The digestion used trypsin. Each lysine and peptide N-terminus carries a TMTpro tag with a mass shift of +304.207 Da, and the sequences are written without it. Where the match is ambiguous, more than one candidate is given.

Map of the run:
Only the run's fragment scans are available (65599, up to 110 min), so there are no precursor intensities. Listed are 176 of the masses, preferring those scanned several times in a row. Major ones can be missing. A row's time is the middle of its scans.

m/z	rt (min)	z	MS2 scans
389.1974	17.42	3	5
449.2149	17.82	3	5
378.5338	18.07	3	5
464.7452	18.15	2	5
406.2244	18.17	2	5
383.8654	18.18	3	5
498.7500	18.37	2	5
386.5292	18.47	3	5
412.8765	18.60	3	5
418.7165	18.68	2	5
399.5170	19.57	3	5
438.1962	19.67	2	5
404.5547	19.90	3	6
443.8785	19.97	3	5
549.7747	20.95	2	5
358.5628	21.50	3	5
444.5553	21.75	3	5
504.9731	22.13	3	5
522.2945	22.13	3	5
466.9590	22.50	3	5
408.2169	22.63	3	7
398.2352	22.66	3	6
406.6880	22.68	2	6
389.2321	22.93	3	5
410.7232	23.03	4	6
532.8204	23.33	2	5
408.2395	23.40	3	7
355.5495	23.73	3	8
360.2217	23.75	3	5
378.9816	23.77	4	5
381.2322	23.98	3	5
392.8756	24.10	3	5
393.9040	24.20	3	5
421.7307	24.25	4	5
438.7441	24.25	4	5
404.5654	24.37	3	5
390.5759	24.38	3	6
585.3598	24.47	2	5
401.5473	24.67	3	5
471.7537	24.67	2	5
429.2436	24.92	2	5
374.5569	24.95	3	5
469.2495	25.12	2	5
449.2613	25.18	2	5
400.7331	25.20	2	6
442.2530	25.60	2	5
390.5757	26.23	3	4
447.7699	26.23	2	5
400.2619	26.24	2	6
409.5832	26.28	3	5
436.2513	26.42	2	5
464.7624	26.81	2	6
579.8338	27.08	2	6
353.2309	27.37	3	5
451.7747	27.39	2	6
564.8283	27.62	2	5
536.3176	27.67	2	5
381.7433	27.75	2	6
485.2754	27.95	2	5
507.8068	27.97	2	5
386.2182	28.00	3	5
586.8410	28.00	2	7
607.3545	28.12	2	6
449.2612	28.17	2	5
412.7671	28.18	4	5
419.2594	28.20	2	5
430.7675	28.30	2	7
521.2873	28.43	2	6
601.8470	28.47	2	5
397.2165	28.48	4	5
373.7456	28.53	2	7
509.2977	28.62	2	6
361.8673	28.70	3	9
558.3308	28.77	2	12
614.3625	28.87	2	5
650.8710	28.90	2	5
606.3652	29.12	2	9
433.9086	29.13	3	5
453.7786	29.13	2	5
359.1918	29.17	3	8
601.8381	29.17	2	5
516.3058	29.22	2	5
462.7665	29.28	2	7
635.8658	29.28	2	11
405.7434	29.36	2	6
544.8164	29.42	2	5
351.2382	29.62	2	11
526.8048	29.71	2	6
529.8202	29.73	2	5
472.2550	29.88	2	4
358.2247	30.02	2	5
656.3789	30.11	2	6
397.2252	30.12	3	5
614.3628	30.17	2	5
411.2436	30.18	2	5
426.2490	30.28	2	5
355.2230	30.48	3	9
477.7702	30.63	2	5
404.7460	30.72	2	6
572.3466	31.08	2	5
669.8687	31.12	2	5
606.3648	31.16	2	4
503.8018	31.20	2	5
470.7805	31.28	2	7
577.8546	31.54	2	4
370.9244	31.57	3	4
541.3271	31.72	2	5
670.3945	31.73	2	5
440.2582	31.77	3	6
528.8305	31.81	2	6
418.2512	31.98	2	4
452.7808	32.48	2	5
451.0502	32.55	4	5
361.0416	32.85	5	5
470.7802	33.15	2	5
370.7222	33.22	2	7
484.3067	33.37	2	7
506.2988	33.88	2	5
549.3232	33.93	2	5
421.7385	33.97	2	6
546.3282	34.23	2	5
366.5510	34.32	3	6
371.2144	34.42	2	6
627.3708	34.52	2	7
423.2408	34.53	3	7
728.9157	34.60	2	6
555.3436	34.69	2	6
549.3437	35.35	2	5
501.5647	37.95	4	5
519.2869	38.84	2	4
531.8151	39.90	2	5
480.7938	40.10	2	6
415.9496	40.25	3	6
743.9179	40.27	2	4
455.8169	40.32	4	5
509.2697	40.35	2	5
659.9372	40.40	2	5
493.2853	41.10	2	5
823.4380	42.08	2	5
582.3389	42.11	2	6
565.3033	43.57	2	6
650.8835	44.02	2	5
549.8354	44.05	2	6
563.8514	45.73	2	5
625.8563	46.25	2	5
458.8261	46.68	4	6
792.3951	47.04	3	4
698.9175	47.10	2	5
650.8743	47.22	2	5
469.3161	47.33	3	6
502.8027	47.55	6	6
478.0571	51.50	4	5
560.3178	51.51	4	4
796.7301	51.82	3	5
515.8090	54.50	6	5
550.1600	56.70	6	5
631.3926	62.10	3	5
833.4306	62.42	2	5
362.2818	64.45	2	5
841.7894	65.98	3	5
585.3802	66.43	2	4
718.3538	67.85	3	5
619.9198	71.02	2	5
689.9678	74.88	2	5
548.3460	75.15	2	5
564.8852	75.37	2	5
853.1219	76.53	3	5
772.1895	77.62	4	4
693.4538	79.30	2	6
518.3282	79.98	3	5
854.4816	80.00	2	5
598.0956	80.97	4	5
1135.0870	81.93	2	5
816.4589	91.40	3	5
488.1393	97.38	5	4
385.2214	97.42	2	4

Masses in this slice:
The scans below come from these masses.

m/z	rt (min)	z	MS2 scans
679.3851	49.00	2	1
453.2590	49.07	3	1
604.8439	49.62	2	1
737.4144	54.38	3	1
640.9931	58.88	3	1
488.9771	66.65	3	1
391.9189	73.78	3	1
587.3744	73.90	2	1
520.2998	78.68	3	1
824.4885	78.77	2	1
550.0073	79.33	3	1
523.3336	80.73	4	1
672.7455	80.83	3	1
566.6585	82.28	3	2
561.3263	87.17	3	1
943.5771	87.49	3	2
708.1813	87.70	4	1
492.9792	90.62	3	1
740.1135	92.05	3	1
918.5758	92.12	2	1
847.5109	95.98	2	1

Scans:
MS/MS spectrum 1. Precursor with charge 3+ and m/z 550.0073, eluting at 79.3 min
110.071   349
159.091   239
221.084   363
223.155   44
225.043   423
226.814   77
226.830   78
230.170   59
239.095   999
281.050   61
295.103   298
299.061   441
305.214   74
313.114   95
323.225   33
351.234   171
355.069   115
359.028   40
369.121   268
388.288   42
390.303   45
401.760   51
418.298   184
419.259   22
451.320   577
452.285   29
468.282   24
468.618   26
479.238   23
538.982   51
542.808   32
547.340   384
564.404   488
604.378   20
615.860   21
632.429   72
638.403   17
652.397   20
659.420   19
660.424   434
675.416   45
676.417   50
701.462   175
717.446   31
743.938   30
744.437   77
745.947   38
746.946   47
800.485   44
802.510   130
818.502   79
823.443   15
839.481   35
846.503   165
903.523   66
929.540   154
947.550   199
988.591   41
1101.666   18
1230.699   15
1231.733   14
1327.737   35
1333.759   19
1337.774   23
Best hit: IELWTHLK
Assignment confidence: 0.99
Ion assignments: y1 at 451.320, y2 at 564.404, y3 at 701.462, y3++ at 351.234, y4 at 802.510, y4++ at 401.760, y5 at 988.591, y6 at 1101.666, y7++ at 615.860, b1 at 418.298, b2 at 547.340, b3 at 660.424, b4 at 846.503, b5 at 947.550, b6++ at 542.808, b5-H2O at 929.540, a1 at 390.303, a3 at 632.429, immonium H at 110.071, immonium W at 159.091, intact tag at 305.214

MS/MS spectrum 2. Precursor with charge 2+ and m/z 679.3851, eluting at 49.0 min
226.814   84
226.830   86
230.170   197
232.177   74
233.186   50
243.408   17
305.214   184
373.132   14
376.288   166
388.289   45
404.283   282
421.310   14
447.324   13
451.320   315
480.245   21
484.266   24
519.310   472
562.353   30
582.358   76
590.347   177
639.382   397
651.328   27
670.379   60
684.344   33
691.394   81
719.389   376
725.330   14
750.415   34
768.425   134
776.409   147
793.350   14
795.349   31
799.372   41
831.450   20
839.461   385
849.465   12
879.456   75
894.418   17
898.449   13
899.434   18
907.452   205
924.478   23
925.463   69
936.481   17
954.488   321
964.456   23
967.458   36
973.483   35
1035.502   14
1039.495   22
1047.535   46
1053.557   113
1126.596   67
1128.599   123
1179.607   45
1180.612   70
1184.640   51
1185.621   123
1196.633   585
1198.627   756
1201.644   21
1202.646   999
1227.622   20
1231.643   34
Best hit: VDAEGMK
Assignment confidence: 0.99
Ion assignments: y1 at 451.320, y2 at 582.358, y3 at 639.382, y4 at 768.425, y5 at 839.461, y6 at 954.488, b1 at 404.283, b2 at 519.310, b3 at 590.347, b4 at 719.389, b5 at 776.409, b6 at 907.452, y4-H2O at 750.415, y6-H2O at 936.481, a1 at 376.288, a3 at 562.353, a4 at 691.394, a6 at 879.456, p-H2O++ at 670.379, int DAEG at 373.132, intact tag at 305.214

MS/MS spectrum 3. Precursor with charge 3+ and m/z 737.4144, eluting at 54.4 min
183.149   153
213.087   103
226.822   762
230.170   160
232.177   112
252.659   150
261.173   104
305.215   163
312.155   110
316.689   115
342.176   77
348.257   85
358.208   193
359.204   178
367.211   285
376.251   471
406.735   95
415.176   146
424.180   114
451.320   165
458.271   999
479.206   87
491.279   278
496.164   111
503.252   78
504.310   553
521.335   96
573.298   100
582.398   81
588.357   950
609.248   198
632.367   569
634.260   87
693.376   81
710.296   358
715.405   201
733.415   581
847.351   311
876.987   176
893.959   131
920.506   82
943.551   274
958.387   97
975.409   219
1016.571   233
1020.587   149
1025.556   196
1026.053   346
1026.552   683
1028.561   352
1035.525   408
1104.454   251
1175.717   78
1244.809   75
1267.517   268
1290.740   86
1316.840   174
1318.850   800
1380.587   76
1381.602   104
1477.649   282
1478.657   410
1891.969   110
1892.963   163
Best hit: ADTTLNN[Deamidated]GLKDVPSR
Assignment confidence: 0.99
Ion assignments: y3 at 359.204, y4 at 458.271, y5 at 573.298, y8 at 1175.717, y8++ at 588.357, y9 at 1290.740, b1 at 376.251, b2 at 491.279, b4 at 693.376, b6 at 920.506, b7 at 1035.525, b11++ at 876.987, y3-NH3 at 342.176, a1 at 348.257, int DVP at 312.155, intact tag at 305.215

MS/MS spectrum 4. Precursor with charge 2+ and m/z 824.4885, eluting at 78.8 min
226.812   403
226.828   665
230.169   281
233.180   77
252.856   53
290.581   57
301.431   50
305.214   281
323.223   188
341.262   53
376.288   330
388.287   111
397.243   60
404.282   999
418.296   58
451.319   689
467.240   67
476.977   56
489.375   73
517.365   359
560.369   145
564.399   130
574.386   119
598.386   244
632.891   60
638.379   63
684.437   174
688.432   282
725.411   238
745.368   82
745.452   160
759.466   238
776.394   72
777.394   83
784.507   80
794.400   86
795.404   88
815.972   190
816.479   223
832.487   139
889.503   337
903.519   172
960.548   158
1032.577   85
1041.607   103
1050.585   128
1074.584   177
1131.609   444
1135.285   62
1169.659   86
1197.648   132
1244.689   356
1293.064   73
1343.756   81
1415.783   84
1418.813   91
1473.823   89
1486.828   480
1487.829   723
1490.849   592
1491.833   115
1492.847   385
Best hit: VIGNAGSFFK
Assignment confidence: 0.99
Ion assignments: y1 at 451.319, y2 at 598.386, y3 at 745.452, y4 at 832.487, y5 at 889.503, y6 at 960.548, y7 at 1074.584, y8 at 1131.609, y9 at 1244.689, b1 at 404.282, b2 at 517.365, b3 at 574.386, b4 at 688.432, b5 at 759.466, b6 at 816.479, b7 at 903.519, b8 at 1050.585, b9 at 1197.648, b8-H2O at 1032.577, a1 at 376.288, a2 at 489.375, a9 at 1169.659, p-NH3++ at 815.972, intact tag at 305.214

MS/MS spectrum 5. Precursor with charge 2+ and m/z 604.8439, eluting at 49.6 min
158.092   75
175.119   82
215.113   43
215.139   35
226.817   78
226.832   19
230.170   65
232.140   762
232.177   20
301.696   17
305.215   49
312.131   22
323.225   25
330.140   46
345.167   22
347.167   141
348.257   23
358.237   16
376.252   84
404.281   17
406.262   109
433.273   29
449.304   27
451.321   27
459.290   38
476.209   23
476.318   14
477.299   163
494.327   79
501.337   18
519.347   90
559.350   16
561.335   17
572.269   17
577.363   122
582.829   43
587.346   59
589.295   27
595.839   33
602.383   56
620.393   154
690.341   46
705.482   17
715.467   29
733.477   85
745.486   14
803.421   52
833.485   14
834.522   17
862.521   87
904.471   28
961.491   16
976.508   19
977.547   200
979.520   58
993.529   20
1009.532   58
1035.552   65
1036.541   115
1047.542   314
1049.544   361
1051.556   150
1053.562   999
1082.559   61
Best hit: TITLEDGR
Assignment confidence: 0.99
Ion assignments: y1 at 175.119, y2 at 232.140, y3 at 347.167, y4 at 476.209, y5 at 589.295, y6 at 690.341, y7 at 803.421, b1 at 406.262, b2 at 519.347, b3 at 620.393, b4 at 733.477, b5 at 862.521, b6 at 977.547, y1-NH3 at 158.092, y2-NH3 at 215.113, y3-NH3 at 330.140, y5-NH3 at 572.269, b2-H2O at 501.337, b3-H2O at 602.383, b4-H2O at 715.467, a4 at 705.482, a5 at 834.522, p-H2O++ at 595.839, intact tag at 305.215

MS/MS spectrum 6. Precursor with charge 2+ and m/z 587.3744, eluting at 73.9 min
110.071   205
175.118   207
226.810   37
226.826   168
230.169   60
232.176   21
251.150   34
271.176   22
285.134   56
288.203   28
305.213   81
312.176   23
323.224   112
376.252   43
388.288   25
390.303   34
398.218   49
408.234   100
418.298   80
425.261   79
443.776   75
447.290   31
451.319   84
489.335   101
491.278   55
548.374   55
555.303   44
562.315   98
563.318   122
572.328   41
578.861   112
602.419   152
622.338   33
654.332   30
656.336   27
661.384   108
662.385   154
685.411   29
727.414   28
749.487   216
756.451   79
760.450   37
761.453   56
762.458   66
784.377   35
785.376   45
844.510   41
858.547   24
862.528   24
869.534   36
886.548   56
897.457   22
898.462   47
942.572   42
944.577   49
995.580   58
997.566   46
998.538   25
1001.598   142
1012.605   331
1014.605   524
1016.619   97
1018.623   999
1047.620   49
Best hit: LAIFHLR
Assignment confidence: 0.99
Ion assignments: y1 at 175.118, y2 at 288.203, y3 at 425.261, y4 at 572.328, y5 at 685.411, y6 at 756.451, b1 at 418.298, b2 at 489.335, b3 at 602.419, b4 at 749.487, b5 at 886.548, b5++ at 443.776, y2-NH3 at 271.176, y3-NH3 at 408.234, y4-NH3 at 555.303, a1 at 390.303, a5 at 858.547, p-NH3++ at 578.861, int IFH at 398.218, immonium H at 110.071, intact tag at 305.213

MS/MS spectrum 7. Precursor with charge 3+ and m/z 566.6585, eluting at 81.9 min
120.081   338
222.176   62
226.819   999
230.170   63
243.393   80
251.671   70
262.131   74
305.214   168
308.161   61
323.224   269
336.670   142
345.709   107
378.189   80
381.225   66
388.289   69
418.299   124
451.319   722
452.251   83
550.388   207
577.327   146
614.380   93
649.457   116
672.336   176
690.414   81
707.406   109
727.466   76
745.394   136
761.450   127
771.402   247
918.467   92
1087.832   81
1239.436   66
Best hit: M[Oxidation]YGVFMVVK
Assignment confidence: 0.99
Ion assignments: y1 at 451.319, y2 at 550.388, y3 at 649.457, b1 at 452.251, b3 at 672.336, b4 at 771.402, b5 at 918.467, b4-CH4SO at 707.406, immonium F at 120.081, intact tag at 305.214
Looks chimeric with: SANIALVLYK/3 at m/z 567.36, with b3 at 577.327, y2 at 614.380, b4 at 690.414, y3 at 727.466, b5 at 761.450

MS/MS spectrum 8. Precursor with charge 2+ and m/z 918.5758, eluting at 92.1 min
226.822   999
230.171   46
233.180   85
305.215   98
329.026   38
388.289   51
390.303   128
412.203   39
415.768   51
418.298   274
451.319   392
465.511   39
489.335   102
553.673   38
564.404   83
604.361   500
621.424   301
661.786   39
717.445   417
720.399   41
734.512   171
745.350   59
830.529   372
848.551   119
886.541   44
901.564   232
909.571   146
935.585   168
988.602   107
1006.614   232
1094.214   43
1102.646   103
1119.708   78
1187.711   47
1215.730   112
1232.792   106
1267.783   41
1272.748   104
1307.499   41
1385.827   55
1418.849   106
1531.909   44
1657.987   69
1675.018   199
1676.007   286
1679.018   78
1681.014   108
Best hit: IADLIASNLGIK
Assignment confidence: 0.99
Ion assignments: y1 at 451.319, y2 at 564.404, y3 at 621.424, y4 at 734.512, y5 at 848.551, y6 at 935.585, y7 at 1006.614, y8 at 1119.708, y9 at 1232.792, y11 at 1418.849, b1 at 418.298, b2 at 489.335, b3 at 604.361, b4 at 717.445, b5 at 830.529, b6 at 901.564, b7 at 988.602, b8 at 1102.646, b9 at 1215.730, b10 at 1272.748, b11 at 1385.827, a1 at 390.303, p-H2O++ at 909.571, intact tag at 305.215

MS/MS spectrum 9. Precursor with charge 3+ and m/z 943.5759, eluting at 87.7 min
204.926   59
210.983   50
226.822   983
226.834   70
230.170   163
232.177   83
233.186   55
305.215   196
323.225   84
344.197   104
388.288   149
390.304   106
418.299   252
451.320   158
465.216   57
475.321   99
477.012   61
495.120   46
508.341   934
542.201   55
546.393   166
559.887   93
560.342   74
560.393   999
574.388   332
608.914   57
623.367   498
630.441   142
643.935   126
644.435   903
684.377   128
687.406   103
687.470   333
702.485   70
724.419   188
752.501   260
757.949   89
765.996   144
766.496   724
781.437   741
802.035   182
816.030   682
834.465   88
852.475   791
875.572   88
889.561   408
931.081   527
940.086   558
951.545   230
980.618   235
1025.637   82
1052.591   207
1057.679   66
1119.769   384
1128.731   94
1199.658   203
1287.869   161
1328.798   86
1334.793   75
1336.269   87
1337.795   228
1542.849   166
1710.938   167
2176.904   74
Best hit: LGVLKPAPFVFTVAGTNGK
Assignment confidence: 0.99
Ion assignments: y1 at 451.320, y2 at 508.341, b1 at 418.299, b2 at 475.321, b3 at 574.388, b4 at 687.470, b5 at 1119.769, b5++ at 560.393, b6++ at 608.914, b7 at 1287.869, b7++ at 644.435, b9++ at 766.496, b10++ at 816.030, b11++ at 889.561, b12++ at 940.086, y6-NH3 at 834.465, b12-H2O++ at 931.081, b13-H2O++ at 980.618, a1 at 390.304, a3 at 546.393, int PFV at 344.197, int GVLK at 702.485, intact tag at 305.215

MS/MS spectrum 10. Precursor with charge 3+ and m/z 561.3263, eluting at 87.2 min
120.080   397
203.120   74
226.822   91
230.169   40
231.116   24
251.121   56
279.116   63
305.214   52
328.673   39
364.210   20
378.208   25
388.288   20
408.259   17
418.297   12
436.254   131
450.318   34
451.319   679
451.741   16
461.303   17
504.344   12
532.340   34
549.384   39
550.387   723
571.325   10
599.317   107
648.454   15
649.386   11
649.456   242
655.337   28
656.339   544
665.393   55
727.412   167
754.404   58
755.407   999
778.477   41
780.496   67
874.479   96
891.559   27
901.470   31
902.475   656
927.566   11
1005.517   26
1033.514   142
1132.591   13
Against scan 7, the neutral mass is about 16.00 Da lighter. Recurring here: that scan's y1, y2 and y3. Moved by the same mass: scan 7's b1 to 436.254, b3 to 656.339, b4 to 755.407, b5 to 902.475.
Best hit: MYGVFMVVK
Assignment confidence: 0.99
Ion assignments: y1 at 451.319, y2 at 550.387, y3 at 649.456, y4 at 780.496, y5 at 927.566, b1 at 436.254, b2 at 599.317, b3 at 656.339, b4 at 755.407, b5 at 902.475, b6 at 1033.514, b7 at 1132.591, a1 at 408.259, a2 at 571.325, a4 at 727.412, a5 at 874.479, a6 at 1005.517, int MV-CO at 203.120, int MV at 231.116, int FM-CO at 251.121, int FM at 279.116, immonium F at 120.080, intact tag at 305.214

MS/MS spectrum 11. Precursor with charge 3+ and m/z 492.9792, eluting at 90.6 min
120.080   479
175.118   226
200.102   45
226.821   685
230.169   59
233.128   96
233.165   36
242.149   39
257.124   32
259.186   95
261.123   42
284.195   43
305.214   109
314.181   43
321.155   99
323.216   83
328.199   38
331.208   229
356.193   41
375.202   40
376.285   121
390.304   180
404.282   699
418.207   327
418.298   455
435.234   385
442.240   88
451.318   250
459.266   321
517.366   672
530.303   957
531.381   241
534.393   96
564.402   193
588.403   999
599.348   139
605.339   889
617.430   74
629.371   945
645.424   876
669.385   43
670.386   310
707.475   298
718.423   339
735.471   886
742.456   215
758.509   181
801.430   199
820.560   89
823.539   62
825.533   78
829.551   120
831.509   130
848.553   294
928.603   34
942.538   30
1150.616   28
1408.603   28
Best hit: ILGFLVAQGVR
Assignment confidence: 0.99
Ion assignments: y1 at 175.118, y3 at 331.208, y4 at 459.266, y5 at 530.303, y6 at 629.371, y7 at 742.456, b1 at 418.298, b2 at 531.381, b3 at 588.403, b4 at 735.471, b5 at 848.553, y3-NH3 at 314.181, y4-NH3 at 442.240, a1 at 390.304, a4 at 707.475, a5 at 820.560, int AQ at 200.102, int AQG at 257.124, int LVA at 284.195, int VAQG at 356.193, immonium F at 120.080, intact tag at 305.214

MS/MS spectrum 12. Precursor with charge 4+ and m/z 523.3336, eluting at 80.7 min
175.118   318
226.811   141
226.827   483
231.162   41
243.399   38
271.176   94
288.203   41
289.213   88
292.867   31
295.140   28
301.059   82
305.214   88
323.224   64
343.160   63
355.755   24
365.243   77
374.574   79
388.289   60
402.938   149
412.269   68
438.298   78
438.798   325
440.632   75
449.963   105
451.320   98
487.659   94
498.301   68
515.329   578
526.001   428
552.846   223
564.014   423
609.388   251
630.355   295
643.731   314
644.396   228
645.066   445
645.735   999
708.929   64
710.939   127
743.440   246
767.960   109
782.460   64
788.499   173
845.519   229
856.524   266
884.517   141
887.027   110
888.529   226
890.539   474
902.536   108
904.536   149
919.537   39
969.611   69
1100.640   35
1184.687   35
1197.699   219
Best hit: RKPMILLDNILR
Assignment confidence: 0.99
Ion assignments: y1 at 175.118, y2 at 288.203, y4 at 515.329, y5 at 630.355, y6 at 743.440, y7 at 856.524, y8 at 969.611, y9 at 1100.640, y10 at 1197.699, b1++ at 231.162, b4+++ at 374.574, b5+++ at 412.269, b6+++ at 449.963, b7+++ at 487.659, b8++ at 788.499, b8+++ at 526.001, b9++ at 845.519, b9+++ at 564.014, y2-NH3 at 271.176, y4-NH3 at 498.301, b2-NH3++ at 438.798, b4-NH3++ at 552.846, b5-NH3++ at 609.388, int LDN at 343.160, intact tag at 305.214

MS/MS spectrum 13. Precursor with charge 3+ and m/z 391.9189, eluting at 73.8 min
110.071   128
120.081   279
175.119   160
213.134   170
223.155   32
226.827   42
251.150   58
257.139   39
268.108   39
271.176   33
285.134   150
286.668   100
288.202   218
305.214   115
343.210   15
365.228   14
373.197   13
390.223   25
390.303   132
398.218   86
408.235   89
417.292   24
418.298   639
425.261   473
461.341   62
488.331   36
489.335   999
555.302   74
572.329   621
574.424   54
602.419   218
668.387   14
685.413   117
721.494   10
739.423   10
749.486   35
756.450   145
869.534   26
Same neutral mass as scan 6, in a different charge state and at about the same time. Shared peaks include scan 6's b3, b4, y1, y2, y3, y4, y5 and y6.
Best hit: LAIFHLR
Assignment confidence: 0.99
Ion assignments: y1 at 175.119, y2 at 288.202, y3 at 425.261, y3++ at 213.134, y4 at 572.329, y4++ at 286.668, y5 at 685.413, y5++ at 343.210, y6 at 756.450, b1 at 418.298, b2 at 489.335, b3 at 602.419, b4 at 749.486, y2-NH3 at 271.176, y3-NH3 at 408.235, y4-NH3 at 555.302, y5-NH3 at 668.387, y6-NH3 at 739.423, a1 at 390.303, a2 at 461.341, a3 at 574.424, a4 at 721.494, int HL-CO at 223.155, int HL at 251.150, int FH-CO at 257.139, int FH at 285.134, int IFH at 398.218, immonium H at 110.071, immonium F at 120.081, intact tag at 305.214

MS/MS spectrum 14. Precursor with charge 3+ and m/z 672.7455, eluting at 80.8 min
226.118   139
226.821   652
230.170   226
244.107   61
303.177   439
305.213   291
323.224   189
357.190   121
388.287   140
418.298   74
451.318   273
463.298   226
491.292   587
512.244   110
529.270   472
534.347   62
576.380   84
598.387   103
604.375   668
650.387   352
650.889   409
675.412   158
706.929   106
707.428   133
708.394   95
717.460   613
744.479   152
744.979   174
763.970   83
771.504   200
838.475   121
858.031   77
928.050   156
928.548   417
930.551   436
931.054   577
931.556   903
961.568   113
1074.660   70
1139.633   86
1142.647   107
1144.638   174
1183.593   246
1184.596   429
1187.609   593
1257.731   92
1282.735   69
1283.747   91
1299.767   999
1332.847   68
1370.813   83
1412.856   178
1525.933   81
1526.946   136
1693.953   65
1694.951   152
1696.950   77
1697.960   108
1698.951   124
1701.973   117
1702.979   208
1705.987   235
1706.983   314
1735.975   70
Best hit: WLLPQLKPEQR
Assignment confidence: 0.99
Ion assignments: y2 at 303.177, y4 at 529.270, y5 at 961.568, y6 at 1074.660, y8 at 1299.767, y8++ at 650.387, y9 at 1412.856, y9++ at 706.929, y10 at 1525.933, b1 at 491.292, b2 at 604.375, b3 at 717.460, b7++ at 744.479, y4-NH3 at 512.244, y8-NH3 at 1282.735, a1 at 463.298, a2 at 576.380, int PQLK at 771.504, intact tag at 305.213, y8++ iso1 at 650.889, y9++ iso1 at 707.428, b7++ iso1 at 744.979, y8-NH3 iso1 at 1283.747, y10 iso1 at 1526.946

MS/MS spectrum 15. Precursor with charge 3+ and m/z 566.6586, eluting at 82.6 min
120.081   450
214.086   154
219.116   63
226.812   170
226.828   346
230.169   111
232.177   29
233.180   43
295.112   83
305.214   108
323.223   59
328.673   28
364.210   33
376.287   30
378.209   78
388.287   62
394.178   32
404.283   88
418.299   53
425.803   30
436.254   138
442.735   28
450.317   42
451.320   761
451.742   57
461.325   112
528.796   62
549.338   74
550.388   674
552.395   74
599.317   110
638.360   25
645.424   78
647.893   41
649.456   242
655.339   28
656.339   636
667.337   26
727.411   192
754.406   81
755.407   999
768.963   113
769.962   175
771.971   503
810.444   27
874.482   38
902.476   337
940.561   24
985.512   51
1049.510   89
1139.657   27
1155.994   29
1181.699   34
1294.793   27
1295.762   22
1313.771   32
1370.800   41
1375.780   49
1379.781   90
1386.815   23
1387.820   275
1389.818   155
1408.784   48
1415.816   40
Same precursor as scan 7. A modification may sit on another residue here, which would move the fragments between the two sites. Shared peaks include that scan's y1, y2 and y3.
Best hit: MYGVFM[Oxidation]VVK
Assignment confidence: 0.99
Ion assignments: y1 at 451.320, y2 at 550.388, y3 at 649.456, b1 at 436.254, b2 at 599.317, b3 at 656.339, b4 at 755.407, b5 at 902.476, b6 at 1049.510, b6-CH4SO at 985.512, a4 at 727.411, a5 at 874.482, int FM[Oxidation] at 295.112, int VFM[Oxidation] at 394.178, immonium F at 120.081, intact tag at 305.214

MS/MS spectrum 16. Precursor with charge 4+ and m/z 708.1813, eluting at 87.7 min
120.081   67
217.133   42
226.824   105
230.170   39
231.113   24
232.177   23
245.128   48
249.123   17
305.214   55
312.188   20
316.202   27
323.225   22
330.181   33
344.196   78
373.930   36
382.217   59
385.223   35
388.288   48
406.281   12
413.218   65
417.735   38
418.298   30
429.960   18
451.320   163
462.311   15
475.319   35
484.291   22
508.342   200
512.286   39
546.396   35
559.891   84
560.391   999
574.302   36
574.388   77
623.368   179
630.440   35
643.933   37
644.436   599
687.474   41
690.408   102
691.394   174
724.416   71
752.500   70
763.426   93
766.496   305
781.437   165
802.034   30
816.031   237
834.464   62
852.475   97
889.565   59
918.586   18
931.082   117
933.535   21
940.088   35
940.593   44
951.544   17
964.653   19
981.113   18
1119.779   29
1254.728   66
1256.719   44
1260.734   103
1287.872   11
Against scan 9, the neutral mass is about 0.99 Da heavier. Shared peaks include scan 9's b7, b7++, b9++, b10++, b11++, b12++, y1 and y2.
Best hit: LGVLKPAPFVFTVAGTN[Deamidated]GK
Assignment confidence: 0.99
Ion assignments: y1 at 451.320, y2 at 508.342, y3 at 623.368, y3++ at 312.188, y4 at 724.416, y5 at 781.437, y6 at 852.475, y7 at 951.544, b1 at 418.298, b2 at 475.319, b3 at 574.388, b4 at 687.474, b5 at 1119.779, b5++ at 560.391, b7 at 1287.872, b7++ at 644.436, b9++ at 766.496, b10++ at 816.031, b11++ at 889.565, b12++ at 940.088, y5-H2O at 763.426, y5-H2O++ at 382.217, y6-H2O at 834.464, y6-H2O++ at 417.735, y7-H2O at 933.535, b12-H2O++ at 931.082, b13-NH3++ at 981.113, a3 at 546.396, int PF-CO at 217.133, int FT-H2O at 231.113, int PF at 245.128, int FT at 249.123, int PFV at 344.196, int PAPF at 413.218, int PAPFV at 512.286, immonium F at 120.081, intact tag at 305.214, b12++ iso1 at 940.593

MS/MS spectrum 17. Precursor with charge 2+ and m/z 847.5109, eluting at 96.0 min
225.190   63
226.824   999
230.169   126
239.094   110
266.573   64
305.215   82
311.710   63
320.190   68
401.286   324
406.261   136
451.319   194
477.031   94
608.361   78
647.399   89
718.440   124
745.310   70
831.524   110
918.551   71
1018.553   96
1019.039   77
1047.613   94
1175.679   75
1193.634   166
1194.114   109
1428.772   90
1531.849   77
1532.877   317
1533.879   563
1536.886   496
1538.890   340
Best hit: TLQALSFLDLLR
Assignment confidence: 0.99
Ion assignments: y3 at 401.286, y9 at 1047.613, y10 at 1175.679, b1 at 406.261, b3 at 647.399, b4 at 718.440, b5 at 831.524, b6 at 918.551, intact tag at 305.215

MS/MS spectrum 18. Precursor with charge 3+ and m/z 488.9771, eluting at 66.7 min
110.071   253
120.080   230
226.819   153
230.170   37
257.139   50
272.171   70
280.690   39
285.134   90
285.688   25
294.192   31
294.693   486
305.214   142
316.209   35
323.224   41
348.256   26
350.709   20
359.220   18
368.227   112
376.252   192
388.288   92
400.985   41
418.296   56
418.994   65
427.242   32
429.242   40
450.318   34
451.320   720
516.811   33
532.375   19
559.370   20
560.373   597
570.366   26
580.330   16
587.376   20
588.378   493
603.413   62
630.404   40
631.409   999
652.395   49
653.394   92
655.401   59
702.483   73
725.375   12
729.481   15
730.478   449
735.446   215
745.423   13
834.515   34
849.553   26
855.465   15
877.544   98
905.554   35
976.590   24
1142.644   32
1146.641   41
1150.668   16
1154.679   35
Best hit: AIAAVFHK
Assignment confidence: 0.99
Ion assignments: y1 at 451.320, y2 at 588.378, y2++ at 294.693, y3 at 735.446, y3++ at 368.227, y4 at 834.515, y5 at 905.554, y6 at 976.590, b1 at 376.252, b3 at 560.373, b4 at 631.409, b5 at 730.478, b6 at 877.544, y2-H2O at 570.366, a1 at 348.256, a3 at 532.375, a4 at 603.413, a5 at 702.483, a6 at 849.553, int FH-CO at 257.139, int FH at 285.134, immonium H at 110.071, immonium F at 120.080, intact tag at 305.214

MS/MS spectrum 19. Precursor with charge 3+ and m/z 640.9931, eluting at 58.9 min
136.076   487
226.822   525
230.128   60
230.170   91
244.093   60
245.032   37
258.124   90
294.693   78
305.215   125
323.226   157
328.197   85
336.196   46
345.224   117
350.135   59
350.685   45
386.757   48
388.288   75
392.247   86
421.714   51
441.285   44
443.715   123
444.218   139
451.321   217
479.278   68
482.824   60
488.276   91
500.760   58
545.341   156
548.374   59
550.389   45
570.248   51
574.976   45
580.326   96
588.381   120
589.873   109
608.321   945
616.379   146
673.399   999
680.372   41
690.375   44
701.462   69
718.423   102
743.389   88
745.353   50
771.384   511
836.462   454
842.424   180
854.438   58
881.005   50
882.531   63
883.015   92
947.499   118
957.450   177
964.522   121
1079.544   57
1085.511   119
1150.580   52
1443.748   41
Best hit: SSEYADQYGASIGIR
Assignment confidence: 0.99
Ion assignments: y3 at 345.224, y5 at 545.341, y6 at 616.379, y7 at 673.399, y8 at 836.462, y9 at 964.522, y10 at 1079.544, y11 at 1150.580, b1 at 392.247, b2 at 479.278, b3 at 608.321, b4 at 771.384, b5 at 842.424, b6 at 957.450, b7 at 1085.511, y3-NH3 at 328.197, y4-NH3 at 441.285, y9-NH3 at 947.499, a3 at 580.326, a4 at 743.389, int DQ at 244.093, int YAD at 350.135, immonium Y at 136.076, intact tag at 305.215

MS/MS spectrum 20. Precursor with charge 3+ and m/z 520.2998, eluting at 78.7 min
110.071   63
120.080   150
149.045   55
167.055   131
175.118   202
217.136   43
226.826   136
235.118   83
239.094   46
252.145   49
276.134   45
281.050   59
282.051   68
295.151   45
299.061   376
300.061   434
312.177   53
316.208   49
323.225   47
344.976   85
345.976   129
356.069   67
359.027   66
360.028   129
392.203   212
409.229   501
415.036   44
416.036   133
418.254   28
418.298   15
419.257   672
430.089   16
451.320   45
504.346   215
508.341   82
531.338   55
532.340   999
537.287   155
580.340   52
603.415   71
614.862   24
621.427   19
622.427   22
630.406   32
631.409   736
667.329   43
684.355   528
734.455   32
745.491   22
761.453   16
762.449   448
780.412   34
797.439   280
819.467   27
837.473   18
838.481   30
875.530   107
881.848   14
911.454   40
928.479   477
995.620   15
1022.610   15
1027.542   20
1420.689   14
Best hit: NLVMLFQPHR
Assignment confidence: 0.99
Ion assignments: y1 at 175.118, y2 at 312.177, y3 at 409.229, y4 at 537.287, y5 at 684.355, y6 at 797.439, y7 at 928.479, y8 at 1027.542, b1 at 419.257, b2 at 532.340, b3 at 631.409, b4 at 762.449, b5 at 875.530, y2-NH3 at 295.151, y3-NH3 at 392.203, y5-NH3 at 667.329, y6-NH3 at 780.412, y7-NH3 at 911.454, a2 at 504.346, a3 at 603.415, a4 at 734.455, int PH at 235.118, int FQ at 276.134, immonium H at 110.071, immonium F at 120.080

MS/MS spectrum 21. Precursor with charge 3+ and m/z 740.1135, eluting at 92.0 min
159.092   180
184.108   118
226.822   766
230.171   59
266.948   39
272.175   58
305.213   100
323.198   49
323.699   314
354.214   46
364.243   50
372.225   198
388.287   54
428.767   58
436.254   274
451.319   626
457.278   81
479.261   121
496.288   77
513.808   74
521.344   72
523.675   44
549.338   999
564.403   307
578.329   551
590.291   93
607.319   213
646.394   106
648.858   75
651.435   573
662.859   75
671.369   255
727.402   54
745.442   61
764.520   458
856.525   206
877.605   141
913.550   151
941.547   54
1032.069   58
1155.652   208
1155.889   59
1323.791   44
Best hit: MLPPLGNQWIISIK
Assignment confidence: 0.99
Ion assignments: y1 at 451.319, y2 at 564.403, y3 at 651.435, y4 at 764.520, y5 at 877.605, b1 at 436.254, b2 at 549.338, b3 at 646.394, b5 at 856.525, b6 at 913.550, b8 at 1155.652, a2 at 521.344, int PPLGN at 479.261, int PPLGNQ at 607.319, immonium W at 159.092, intact tag at 305.213

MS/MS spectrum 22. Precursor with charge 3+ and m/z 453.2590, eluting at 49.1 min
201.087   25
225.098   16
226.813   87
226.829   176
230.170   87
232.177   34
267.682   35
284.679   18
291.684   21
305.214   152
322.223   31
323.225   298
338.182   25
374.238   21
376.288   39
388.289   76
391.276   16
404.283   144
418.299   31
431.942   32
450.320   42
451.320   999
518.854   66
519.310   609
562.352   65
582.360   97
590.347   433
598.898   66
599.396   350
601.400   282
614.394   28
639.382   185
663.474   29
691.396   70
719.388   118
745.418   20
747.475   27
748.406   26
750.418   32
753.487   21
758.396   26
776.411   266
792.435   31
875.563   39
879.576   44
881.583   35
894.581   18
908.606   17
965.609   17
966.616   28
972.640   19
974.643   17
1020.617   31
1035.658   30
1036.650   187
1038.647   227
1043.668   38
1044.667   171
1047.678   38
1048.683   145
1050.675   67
Same neutral mass as scan 2, in a different charge state and at about the same time. The peaks in common include scan 2's b1, b2, b3, b4, b5, y1, y2 and y3.
Best hit: VDAEGMK
Assignment confidence: 0.99
Ion assignments: y1 at 451.320, y2 at 582.360, y2++ at 291.684, y3 at 639.382, b1 at 404.283, b2 at 519.310, b3 at 590.347, b4 at 719.388, b5 at 776.411, y4-H2O at 750.418, b5-H2O at 758.396, a1 at 376.288, a3 at 562.352, a4 at 691.396, int AE at 201.087, intact tag at 305.214

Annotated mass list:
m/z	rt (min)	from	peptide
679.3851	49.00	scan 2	VDAEGMK
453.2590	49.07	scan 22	VDAEGMK
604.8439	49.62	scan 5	TITLEDGR
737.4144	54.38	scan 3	ADTTLNN[Deamidated]GLKDVPSR
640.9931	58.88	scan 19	SSEYADQYGASIGIR
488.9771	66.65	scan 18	AIAAVFHK
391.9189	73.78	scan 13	LAIFHLR
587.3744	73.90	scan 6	LAIFHLR
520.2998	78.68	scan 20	NLVMLFQPHR
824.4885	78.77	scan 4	VIGNAGSFFK
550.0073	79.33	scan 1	IELWTHLK
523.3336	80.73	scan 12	RKPMILLDNILR
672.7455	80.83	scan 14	WLLPQLKPEQR
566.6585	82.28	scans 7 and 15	MYGVFM[Oxidation]VVK
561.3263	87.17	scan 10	MYGVFMVVK
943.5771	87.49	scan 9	LGVLKPAPFVFTVAGTNGK
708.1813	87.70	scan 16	LGVLKPAPFVFTVAGTN[Deamidated]GK
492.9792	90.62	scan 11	ILGFLVAQGVR
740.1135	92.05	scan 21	MLPPLGNQWIISIK
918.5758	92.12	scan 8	IADLIASNLGIK
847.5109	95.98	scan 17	TLQALSFLDLLR